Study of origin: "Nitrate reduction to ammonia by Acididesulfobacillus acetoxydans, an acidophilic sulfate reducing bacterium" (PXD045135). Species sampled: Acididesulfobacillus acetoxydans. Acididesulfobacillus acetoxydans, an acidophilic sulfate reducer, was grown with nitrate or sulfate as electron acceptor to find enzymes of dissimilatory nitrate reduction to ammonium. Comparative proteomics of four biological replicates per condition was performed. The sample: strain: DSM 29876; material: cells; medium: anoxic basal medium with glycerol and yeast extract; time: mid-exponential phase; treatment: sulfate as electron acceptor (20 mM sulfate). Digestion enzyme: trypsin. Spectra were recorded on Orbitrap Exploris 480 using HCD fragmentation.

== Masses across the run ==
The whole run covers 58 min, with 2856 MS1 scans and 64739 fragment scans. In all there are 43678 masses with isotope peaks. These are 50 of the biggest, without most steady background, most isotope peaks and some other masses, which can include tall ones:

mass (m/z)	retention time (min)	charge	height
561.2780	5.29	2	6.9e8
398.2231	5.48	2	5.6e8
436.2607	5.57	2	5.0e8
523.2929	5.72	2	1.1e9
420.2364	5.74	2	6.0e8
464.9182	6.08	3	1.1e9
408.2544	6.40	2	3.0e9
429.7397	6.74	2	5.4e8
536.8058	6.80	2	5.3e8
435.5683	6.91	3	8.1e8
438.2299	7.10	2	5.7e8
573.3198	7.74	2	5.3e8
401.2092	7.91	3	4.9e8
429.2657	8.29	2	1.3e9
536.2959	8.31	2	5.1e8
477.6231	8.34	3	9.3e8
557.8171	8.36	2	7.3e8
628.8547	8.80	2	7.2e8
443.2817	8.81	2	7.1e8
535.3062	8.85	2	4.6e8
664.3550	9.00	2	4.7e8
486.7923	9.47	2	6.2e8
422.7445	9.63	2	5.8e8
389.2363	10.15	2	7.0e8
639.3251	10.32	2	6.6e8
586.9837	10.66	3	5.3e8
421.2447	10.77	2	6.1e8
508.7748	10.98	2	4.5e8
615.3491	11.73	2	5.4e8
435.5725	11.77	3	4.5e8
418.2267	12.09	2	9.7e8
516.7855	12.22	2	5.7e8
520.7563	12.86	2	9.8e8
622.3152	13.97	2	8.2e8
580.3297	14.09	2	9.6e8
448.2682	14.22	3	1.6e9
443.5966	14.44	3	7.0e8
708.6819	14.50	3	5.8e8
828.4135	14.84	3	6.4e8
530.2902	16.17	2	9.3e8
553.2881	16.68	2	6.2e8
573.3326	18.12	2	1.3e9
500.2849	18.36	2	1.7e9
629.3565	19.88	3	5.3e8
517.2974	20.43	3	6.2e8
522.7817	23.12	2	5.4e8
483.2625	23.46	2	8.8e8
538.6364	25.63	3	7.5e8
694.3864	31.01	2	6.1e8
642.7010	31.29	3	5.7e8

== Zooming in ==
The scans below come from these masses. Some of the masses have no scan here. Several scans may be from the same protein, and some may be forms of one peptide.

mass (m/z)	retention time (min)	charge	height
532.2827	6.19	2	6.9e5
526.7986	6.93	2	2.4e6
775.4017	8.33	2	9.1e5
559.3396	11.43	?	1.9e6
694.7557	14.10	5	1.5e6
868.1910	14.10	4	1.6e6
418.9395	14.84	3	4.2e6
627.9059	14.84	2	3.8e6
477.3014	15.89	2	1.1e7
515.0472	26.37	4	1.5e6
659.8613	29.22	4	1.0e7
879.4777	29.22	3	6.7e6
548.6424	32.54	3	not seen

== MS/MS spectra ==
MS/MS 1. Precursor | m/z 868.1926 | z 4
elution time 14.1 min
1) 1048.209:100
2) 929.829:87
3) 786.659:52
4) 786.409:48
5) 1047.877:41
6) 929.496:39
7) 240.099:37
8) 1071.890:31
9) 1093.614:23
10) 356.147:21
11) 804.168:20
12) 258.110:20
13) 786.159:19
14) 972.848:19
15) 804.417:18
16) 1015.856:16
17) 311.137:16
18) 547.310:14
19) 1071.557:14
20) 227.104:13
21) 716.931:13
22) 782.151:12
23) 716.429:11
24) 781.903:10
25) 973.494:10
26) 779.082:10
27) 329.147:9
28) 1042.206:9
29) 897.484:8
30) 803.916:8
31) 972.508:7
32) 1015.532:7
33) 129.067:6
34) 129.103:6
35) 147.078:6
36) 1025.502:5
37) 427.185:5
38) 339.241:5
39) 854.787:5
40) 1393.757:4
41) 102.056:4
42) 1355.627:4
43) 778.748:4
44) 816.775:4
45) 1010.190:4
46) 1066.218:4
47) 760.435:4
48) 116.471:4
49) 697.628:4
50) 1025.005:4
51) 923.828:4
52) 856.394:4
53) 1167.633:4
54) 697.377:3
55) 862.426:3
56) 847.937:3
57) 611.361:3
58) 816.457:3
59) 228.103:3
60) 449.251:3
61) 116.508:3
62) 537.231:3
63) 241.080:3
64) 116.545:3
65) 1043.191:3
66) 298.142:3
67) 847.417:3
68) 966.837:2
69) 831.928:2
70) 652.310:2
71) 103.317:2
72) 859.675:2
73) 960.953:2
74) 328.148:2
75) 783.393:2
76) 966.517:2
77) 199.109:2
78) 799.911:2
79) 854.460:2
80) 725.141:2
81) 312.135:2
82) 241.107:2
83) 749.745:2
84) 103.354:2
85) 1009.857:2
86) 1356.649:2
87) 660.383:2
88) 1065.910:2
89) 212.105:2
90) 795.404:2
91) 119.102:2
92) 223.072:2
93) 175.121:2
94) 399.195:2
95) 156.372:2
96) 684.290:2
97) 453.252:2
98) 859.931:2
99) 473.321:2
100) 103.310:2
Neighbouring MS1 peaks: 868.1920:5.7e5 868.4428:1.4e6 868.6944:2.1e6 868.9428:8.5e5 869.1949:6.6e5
Assignments: 175.121 (y1 +R); 473.321 (y4 +KIG); 760.435 (y7 +TGE); 897.484 (y8 +H); 449.251 (y8^2); 1093.614 (y10 +PV); 547.310 (y10^2); 611.361 (y11^2 +K); 716.429 (y13^2 +PL); 816.457 (y15^2 +AE); 749.745 (y20^3); 1167.633 (y21^2 +S); 778.748 (y21^3); 854.460 (y23^3 +NL); 1393.757 (y25^2 +PQ); 929.496 (y25^3); 972.508 (y26^3 +E); 1015.532 (y27^3 +E); 1047.877 (y28^3 +P); 786.159 (y28^4); 1071.557 (y29^3 +A); 803.916 (y29^4); 258.110 (b2 +EQ); 329.147 (b3 +A); 684.290 (b6 +PEE); 240.099 (b2-H2O); 241.080 (b2-NH3); 311.137 (b3-H2O); 537.231 (b5-H2O); 102.056 (a1); 298.142 (int APE); 339.241 (int PLK); 356.147 (int PEE); 427.185 (int APEE); 453.252 (int PQNL); 716.931 (y13^2 isotope); 779.082 (y21^3 isotope); 786.409 (y28^4 isotope); 786.659 (y28^4 2nd isotope); 804.168 (y29^4 isotope); 804.417 (y29^4 2nd isotope); 854.787 (y23^3 isotope); 929.829 (y25^3 isotope); 972.848 (y26^3 isotope); 1048.209 (y28^3 isotope); 1071.890 (y29^3 isotope)
Proposed sequence: EQAPEEPQNLSTNRDEAEPLKPVHTGEKIGR [confident, 99%]
From: Protein translocase subunit SecA (secA, A0ABM9R9V2)

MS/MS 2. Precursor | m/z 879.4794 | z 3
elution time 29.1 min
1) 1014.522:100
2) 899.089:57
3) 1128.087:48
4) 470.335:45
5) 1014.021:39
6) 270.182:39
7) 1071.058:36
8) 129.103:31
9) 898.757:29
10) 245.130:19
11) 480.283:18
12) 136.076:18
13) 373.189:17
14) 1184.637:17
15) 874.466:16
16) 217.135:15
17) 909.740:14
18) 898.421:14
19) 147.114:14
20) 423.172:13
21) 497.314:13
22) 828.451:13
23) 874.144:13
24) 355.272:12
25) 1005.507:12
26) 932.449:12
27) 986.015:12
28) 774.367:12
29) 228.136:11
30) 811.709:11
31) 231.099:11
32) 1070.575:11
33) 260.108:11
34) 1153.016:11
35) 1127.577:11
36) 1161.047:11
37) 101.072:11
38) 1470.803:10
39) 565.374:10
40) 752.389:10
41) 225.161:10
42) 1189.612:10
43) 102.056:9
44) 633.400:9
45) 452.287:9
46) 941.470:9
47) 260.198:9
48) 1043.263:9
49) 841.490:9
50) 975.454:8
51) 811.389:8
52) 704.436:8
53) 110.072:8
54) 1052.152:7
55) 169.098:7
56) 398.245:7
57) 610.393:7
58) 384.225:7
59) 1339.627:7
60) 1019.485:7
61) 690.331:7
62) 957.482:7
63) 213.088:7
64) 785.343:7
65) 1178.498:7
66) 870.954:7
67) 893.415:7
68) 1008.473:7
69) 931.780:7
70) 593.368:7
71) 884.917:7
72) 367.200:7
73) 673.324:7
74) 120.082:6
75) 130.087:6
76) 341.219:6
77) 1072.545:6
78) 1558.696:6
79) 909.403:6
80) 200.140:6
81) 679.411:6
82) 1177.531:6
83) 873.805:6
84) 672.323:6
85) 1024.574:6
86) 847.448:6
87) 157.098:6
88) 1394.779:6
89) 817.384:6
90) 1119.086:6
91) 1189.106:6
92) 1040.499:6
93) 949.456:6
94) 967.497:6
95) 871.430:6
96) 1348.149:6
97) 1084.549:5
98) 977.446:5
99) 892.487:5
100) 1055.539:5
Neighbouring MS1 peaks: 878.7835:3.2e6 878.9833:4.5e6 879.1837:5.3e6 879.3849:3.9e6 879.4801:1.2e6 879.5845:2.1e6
Assignments: 147.114 (y1 +K); 260.198 (y2 +L); 470.335 (y4 +PL); 633.400 (y5 +Y); 704.436 (y6 +A); 841.490 (y7 +H); 892.487 (y16^2); 1014.021 (y19^2 +GGE); 1070.575 (y20^2 +I); 1127.577 (y21^2 +N); 157.098 (b2 +VG); 270.182 (b3 +L); 497.314 (b5 +LN); 610.393 (b6 +I); 1189.106 (b23^2); 130.087 (y1-NH3); 355.272 (y3-H2O); 1005.507 (y19-NH3^2); 1119.086 (y21-NH3^2); 480.283 (b5-NH3); 593.368 (b6-NH3); 129.103 (a2); 873.805 (prec-NH3^3); 228.136 (int IGG); 341.219 (int LLN); 101.072 (immonium Q); 102.056 (immonium E); 110.072 (immonium H); 136.076 (immonium Y); 874.144 (prec-NH3^3 isotope); 1189.612 (b23^2 isotope)
Proposed sequence: VGLLNIGGEEGKGNDLTQHAYPLLK [confident, 99%]
From: Phosphate acyltransferase (plsX, A0A8S0X0R7)

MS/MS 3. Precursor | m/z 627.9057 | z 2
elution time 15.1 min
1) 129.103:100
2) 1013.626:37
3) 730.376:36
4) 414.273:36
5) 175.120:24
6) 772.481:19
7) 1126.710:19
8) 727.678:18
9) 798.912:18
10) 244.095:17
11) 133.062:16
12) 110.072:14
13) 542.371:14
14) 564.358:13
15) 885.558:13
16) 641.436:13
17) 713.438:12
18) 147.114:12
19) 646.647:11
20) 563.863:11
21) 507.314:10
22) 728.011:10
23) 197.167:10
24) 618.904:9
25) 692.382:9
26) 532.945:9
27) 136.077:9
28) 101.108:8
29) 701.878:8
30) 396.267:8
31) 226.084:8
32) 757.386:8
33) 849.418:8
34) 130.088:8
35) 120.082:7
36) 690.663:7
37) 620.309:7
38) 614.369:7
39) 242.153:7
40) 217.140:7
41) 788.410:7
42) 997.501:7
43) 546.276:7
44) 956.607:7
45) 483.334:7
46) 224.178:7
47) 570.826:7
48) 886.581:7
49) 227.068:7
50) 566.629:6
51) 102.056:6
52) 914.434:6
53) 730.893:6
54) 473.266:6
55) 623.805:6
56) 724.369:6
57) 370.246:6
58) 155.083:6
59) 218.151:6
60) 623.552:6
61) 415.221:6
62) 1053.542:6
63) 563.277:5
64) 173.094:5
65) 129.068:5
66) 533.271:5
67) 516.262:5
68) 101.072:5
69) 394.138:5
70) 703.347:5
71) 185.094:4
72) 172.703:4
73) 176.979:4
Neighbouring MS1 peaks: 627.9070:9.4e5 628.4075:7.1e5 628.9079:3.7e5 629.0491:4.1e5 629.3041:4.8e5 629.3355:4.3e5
Assignments: 147.114 (y1 +K); 414.273 (y4 +PGL); 542.371 (y5 +K); 641.436 (y6 +V); 772.481 (y7 +M); 885.558 (y8 +L); 956.607 (y9 +A); 1013.626 (y10 +G); 507.314 (y10^2); 1126.710 (y11 +L); 563.863 (y11^2); 370.246 (b4); 483.334 (b5 +L); 614.369 (b6 +M); 713.438 (b7 +V); 129.103 (y1-H2O); 130.088 (y1-NH3); 396.267 (y4-H2O); 224.178 (b2-H2O); 101.108 (a1); 618.904 (prec-H2O^2); 242.153 (int LGA)
Proposed sequence: KLGALMVKPGLK [confident, 99%]
From: Phosphate acyltransferase (plsX, A0A8S0X0R7)

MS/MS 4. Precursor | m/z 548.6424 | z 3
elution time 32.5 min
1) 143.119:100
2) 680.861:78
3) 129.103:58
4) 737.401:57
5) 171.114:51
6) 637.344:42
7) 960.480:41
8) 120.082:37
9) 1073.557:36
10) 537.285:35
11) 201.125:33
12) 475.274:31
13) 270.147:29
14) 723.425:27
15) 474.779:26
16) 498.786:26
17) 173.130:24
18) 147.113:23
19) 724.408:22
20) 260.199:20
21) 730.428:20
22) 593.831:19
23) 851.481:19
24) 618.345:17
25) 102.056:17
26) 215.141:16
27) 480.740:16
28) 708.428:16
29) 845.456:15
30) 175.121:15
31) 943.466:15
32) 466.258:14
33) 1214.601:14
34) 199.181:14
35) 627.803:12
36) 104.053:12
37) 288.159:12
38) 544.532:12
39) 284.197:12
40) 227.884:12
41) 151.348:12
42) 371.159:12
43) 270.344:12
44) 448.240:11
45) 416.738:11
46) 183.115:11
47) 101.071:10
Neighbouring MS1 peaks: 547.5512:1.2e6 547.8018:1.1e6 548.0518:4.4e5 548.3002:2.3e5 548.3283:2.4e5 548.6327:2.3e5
Assignments: 147.113 (y1 +K); 260.199 (y2 +I); 730.428 (y6); 845.456 (y7 +D); 960.480 (y8 +D); 480.740 (y8^2); 1073.557 (y9 +L); 537.285 (y9^2); 593.831 (y10^2 +L); 637.344 (y11^2 +S); 680.861 (y12^2 +S); 737.401 (y13^2 +L); 171.114 (b2 +GL); 284.197 (b3 +L); 129.103 (y1-H2O); 943.466 (y8-NH3); 143.119 (a2); 173.130 (int LS-CO); 183.115 (int LS-H2O); 201.125 (int LS); 270.147 (int LSS-H2O); 288.159 (int LSS); 102.056 (immonium E)
Proposed sequence: GLLSSLLDDNAREIK [confident, 99%]
From: Protein translocase subunit SecA (secA, A0ABM9R9V2)

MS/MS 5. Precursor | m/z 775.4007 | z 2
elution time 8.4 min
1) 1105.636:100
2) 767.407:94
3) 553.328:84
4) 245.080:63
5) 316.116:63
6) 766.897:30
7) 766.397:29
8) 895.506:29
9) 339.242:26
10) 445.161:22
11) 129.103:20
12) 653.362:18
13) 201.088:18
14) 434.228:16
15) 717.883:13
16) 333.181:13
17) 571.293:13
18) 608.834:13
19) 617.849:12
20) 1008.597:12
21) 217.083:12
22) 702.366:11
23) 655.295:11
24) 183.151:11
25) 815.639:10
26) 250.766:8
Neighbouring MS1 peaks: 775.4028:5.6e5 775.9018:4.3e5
Assignments: 333.181 (y3 +GEK); 434.228 (y4 +T); 571.293 (y5 +H); 767.407 (y7 +PV); 895.506 (y8 +K); 1008.597 (y9 +L); 1105.636 (y10 +P); 553.328 (y10^2); 617.849 (y11^2 +E); 653.362 (y12^2 +A); 717.883 (y13^2 +E); 245.080 (b2 +DE); 316.116 (b3 +A); 445.161 (b4 +E); 655.295 (b6 +PL); 129.103 (y1-H2O); 608.834 (y11-H2O^2); 217.083 (a2); 766.397 (prec-H2O^2); 766.897 (prec-NH3^2); 201.088 (int EA); 339.242 (int PLK)
Proposed sequence: DEAEPLKPVHTGEK [confident, 99%]
From: Protein translocase subunit SecA (secA, A0ABM9R9V2)

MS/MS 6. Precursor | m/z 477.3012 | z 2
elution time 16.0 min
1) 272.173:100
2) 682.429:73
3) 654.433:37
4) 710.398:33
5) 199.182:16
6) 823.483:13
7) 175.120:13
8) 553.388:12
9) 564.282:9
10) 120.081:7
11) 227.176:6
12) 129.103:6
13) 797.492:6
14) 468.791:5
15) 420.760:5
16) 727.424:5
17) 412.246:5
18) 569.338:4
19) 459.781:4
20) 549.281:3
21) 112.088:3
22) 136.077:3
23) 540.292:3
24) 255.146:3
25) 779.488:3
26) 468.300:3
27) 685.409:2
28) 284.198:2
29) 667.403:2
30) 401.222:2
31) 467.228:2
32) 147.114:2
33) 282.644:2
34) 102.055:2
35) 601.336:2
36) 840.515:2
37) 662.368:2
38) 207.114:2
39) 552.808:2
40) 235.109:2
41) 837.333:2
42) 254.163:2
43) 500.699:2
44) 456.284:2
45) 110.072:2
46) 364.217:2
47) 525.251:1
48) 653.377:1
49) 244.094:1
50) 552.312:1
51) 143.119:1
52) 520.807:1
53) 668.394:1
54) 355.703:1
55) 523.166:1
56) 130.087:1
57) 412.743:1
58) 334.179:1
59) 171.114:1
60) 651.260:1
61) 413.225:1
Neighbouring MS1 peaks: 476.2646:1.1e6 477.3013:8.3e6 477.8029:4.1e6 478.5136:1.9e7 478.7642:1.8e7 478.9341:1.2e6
Assignments: 175.120 (y1 +R); 272.173 (y2 +P); 401.222 (y3 +E); 727.424 (y6 +GLR); 364.217 (y6^2); 840.515 (y7 +L); 420.760 (y7^2); 227.176 (b2 +IL); 284.198 (b3 +G); 553.388 (b5 +LR); 682.429 (b6 +E); 779.488 (b7 +P); 254.163 (y2-H2O); 255.146 (y2-NH3); 540.292 (y4-NH3); 653.377 (y5-NH3); 710.398 (y6-NH3); 355.703 (y6-NH3^2); 823.483 (y7-NH3); 412.246 (y7-NH3^2); 199.182 (a2); 654.433 (a6); 468.300 (prec-H2O^2); 468.791 (prec-NH3^2); 143.119 (int LG-CO); 171.114 (int LG); 102.055 (immonium E); 112.088 (immonium R-NH3)
Proposed sequence: ILGLREPR [confident, 99%]
From: Phosphate acyltransferase (plsX, A0A8S0X0R7)

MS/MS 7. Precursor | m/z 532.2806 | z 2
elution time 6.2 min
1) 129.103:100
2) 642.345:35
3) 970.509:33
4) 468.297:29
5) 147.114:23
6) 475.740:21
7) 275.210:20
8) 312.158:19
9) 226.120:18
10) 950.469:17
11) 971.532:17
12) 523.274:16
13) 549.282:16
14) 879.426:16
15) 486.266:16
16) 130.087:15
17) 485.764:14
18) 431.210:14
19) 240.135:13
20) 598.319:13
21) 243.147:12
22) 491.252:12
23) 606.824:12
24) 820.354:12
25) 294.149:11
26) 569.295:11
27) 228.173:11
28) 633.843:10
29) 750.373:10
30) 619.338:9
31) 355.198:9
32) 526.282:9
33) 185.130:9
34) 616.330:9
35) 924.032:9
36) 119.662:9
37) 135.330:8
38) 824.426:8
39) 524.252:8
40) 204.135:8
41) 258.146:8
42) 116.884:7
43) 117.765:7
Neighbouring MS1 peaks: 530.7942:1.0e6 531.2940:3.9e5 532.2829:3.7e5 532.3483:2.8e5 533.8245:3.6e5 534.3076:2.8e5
Assignments: 147.114 (y1 +K); 204.135 (y2 +G); 491.252 (y5 +TGE); 619.338 (y6 +K); 750.373 (y7 +M); 879.426 (y8 +E); 950.469 (y9 +A); 475.740 (y9^2); 185.130 (b2 +IA); 129.103 (y1-H2O); 130.087 (y1-NH3); 431.210 (y8-H2O^2); 523.274 (prec-H2O^2)
Proposed sequence: IAEMKTGEGK [confident, 99%]
From: Protein translocase subunit SecA (secA, A0ABM9R9V2)

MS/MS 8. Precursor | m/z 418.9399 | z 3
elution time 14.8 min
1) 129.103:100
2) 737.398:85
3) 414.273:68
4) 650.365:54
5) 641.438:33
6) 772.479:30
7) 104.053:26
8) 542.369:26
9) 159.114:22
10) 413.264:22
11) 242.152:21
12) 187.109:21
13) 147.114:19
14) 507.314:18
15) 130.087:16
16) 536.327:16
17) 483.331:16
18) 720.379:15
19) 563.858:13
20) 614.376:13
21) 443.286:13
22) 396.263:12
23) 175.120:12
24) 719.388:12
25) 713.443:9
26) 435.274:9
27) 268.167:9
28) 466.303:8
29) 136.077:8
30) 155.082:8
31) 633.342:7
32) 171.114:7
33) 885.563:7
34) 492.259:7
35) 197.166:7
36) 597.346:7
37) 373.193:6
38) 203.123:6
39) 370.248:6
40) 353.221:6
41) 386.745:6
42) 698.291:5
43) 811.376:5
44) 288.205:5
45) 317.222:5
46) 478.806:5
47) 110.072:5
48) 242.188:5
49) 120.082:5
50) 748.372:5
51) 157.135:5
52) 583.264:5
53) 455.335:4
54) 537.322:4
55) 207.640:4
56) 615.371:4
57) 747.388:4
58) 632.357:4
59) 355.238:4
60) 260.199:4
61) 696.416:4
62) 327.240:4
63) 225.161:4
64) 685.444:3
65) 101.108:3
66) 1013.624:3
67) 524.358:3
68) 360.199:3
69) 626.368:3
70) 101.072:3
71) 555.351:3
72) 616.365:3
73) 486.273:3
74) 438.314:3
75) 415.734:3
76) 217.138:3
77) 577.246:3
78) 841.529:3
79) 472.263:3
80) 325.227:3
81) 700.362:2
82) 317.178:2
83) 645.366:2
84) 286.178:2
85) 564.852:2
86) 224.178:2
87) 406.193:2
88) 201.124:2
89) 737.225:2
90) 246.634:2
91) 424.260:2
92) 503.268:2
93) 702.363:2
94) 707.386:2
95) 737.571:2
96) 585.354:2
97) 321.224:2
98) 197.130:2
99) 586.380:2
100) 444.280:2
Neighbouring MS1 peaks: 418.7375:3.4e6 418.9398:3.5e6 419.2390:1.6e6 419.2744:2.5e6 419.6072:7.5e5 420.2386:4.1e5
Same neutral mass as scan 3, at another charge and at about the same time. The peaks in common include scan 3's y4, y5, y6, y7, y8, y10, y10^2 and y11^2.
Assignments: 147.114 (y1 +K); 260.199 (y2 +L); 317.222 (y3 +G); 159.114 (y3^2); 414.273 (y4 +P); 207.640 (y4^2); 542.369 (y5 +K); 641.438 (y6 +V); 321.224 (y6^2); 772.479 (y7 +M); 386.745 (y7^2); 885.563 (y8 +L); 443.286 (y8^2); 478.806 (y9^2 +A); 1013.624 (y10 +G); 507.314 (y10^2); 563.858 (y11^2 +L); 242.188 (b2 +KL); 370.248 (b4 +GA); 483.331 (b5 +L); 614.376 (b6 +M); 713.443 (b7 +V); 129.103 (y1-H2O); 130.087 (y1-NH3); 396.263 (y4-H2O); 224.178 (b2-H2O); 225.161 (b2-NH3); 353.221 (b4-NH3); 466.303 (b5-NH3); 597.346 (b6-NH3); 696.416 (b7-NH3); 101.108 (a1); 455.335 (a5); 586.380 (a6); 685.444 (a7); 413.264 (prec-NH3^3); 155.082 (int PG); 171.114 (int LG); 242.152 (int LGA); 268.167 (int PGL); 325.227 (int VKP); 355.238 (int LGAL); 373.193 (int GALM); 104.053 (immonium M)
Proposed sequence: KLGALMVKPGLK [confident, 99%]
From: Phosphate acyltransferase (plsX, A0A8S0X0R7)

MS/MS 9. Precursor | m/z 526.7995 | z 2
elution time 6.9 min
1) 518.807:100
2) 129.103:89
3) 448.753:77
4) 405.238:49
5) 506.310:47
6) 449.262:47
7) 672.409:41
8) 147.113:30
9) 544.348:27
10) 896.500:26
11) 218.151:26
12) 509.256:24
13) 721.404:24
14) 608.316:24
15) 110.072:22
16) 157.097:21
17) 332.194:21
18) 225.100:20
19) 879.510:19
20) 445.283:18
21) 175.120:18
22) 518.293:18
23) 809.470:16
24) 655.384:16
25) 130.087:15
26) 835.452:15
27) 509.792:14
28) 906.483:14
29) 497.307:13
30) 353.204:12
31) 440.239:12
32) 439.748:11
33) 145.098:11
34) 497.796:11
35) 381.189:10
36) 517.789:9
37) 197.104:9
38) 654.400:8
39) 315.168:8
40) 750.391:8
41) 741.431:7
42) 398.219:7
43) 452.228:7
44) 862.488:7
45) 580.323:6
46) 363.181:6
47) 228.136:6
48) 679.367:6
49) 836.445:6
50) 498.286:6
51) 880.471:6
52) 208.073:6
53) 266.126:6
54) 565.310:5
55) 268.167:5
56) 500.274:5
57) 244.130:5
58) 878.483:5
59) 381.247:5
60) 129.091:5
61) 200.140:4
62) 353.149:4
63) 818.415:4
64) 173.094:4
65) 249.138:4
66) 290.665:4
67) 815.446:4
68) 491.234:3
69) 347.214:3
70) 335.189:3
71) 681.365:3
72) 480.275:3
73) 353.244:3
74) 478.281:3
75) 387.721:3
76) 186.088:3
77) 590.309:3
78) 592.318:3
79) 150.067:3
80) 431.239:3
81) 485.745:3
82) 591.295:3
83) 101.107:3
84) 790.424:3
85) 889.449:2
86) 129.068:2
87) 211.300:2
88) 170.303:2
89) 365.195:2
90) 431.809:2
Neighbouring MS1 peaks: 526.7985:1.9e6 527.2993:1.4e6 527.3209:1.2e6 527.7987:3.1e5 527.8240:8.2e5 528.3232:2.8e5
Assignments: 147.113 (y1 +K); 218.151 (y2 +A); 332.194 (y3 +N); 445.283 (y4 +L); 544.348 (y5 +V); 672.409 (y6 +Q); 809.470 (y7 +H); 405.238 (y7^2); 896.500 (y8 +S); 448.753 (y8^2); 498.286 (y9^2 +V); 157.097 (b2 +GV); 244.130 (b3 +S); 381.189 (b4 +H); 509.256 (b5 +Q); 608.316 (b6 +V); 721.404 (b7 +L); 835.452 (b8 +N); 906.483 (b9 +A); 130.087 (y1-NH3); 200.140 (y2-H2O); 315.168 (y3-NH3); 655.384 (y6-NH3); 878.483 (y8-H2O); 439.748 (y8-H2O^2); 440.239 (y8-NH3^2); 363.181 (b4-H2O); 491.234 (b5-H2O); 590.309 (b6-H2O); 591.295 (b6-NH3); 818.415 (b8-NH3); 889.449 (b9-NH3); 129.103 (a2); 580.323 (a6); 517.789 (prec-H2O^2); 518.293 (prec-NH3^2); 186.088 (int NA); 197.104 (int SH-CO); 225.100 (int SH); 228.136 (int QV); 266.126 (int HQ); 365.195 (int HQV); 452.228 (int VSHQ); 478.281 (int HQVL); 101.107 (immonium K); 110.072 (immonium H)
Proposed sequence: GVSHQVLNAK [confident, 99%]
From: Protein translocase subunit SecA (secA, A0ABM9R9V2)

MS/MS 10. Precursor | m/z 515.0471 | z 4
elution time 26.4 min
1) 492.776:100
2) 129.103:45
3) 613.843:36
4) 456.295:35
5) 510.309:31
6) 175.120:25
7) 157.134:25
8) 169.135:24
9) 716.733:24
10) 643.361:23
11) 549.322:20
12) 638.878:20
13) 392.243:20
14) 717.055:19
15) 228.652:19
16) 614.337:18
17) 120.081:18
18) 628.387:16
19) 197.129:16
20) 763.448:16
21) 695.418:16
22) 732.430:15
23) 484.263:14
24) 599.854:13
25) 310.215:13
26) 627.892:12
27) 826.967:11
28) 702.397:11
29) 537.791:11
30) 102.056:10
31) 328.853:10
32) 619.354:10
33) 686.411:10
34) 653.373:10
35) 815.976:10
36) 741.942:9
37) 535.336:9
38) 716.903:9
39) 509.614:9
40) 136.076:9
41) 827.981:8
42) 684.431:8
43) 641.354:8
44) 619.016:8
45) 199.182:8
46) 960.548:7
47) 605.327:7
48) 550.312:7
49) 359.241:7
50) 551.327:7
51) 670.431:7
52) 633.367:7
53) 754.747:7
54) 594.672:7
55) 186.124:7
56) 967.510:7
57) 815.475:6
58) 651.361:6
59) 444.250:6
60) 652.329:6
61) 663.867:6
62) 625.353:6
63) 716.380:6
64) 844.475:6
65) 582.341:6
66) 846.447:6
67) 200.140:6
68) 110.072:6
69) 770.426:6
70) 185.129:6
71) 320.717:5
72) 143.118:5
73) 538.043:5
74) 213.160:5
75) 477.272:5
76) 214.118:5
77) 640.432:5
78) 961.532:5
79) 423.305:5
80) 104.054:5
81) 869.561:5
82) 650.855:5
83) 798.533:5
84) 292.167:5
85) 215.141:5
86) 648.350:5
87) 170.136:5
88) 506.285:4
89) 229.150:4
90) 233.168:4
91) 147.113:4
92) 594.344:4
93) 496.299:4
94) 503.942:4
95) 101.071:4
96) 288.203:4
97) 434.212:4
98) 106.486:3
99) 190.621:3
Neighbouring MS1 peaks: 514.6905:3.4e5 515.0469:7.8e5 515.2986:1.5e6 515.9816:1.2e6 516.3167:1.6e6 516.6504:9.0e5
Assignments: 175.120 (y1 +R); 288.203 (y2 +I); 444.250 (y7^2); 492.776 (y8^2 +P); 328.853 (y8^3); 549.322 (y9^2 +I); 613.843 (y10^2 +E); 770.426 (y13^2 +DVV); 826.967 (y14^2 +L); 594.344 (y15^3 +K); 633.367 (b5); 732.430 (b6 +V); 960.548 (b8 +VE); 967.510 (y8-NH3); 484.263 (y8-NH3^2); 605.327 (y10-NH3^2); 102.056 (immonium E); 104.054 (immonium M); 136.076 (immonium Y)
Proposed sequence: IYKLDVVEIPTNRPMIR [confident, 99%]
From: Protein translocase subunit SecA (secA, A0ABM9R9V2)

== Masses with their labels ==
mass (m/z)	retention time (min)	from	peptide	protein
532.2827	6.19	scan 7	IAEMKTGEGK	secA
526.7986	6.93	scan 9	GVSHQVLNAK	secA
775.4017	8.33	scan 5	DEAEPLKPVHTGEK	secA
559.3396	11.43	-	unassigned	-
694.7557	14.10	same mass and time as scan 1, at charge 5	EQAPEEPQNLSTNRDEAEPLKPVHTGEKIGR	secA
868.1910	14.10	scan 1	EQAPEEPQNLSTNRDEAEPLKPVHTGEKIGR	secA
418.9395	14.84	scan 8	KLGALMVKPGLK	plsX
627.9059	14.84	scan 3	KLGALMVKPGLK	plsX
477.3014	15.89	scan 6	ILGLREPR	plsX
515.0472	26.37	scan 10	IYKLDVVEIPTNRPMIR	secA
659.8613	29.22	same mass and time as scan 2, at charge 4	VGLLNIGGEEGKGNDLTQHAYPLLK	plsX
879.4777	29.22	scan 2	VGLLNIGGEEGKGNDLTQHAYPLLK	plsX
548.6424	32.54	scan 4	GLLSSLLDDNAREIK	secA

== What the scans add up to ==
- Scans 1, 4, 5, 7, 9 and 10: 6 peptides of Protein translocase subunit SecA (secA, A0ABM9R9V2). These scans cover residues 5-19, 99-108, 386-402, 455-464 and 786-816 of its 836 residues.
- Scans 2, 3, 6 and 8: 3 peptides of Phosphate acyltransferase (plsX, A0A8S0X0R7). These scans cover residues 166-198 and 257-268 of its 331 residues.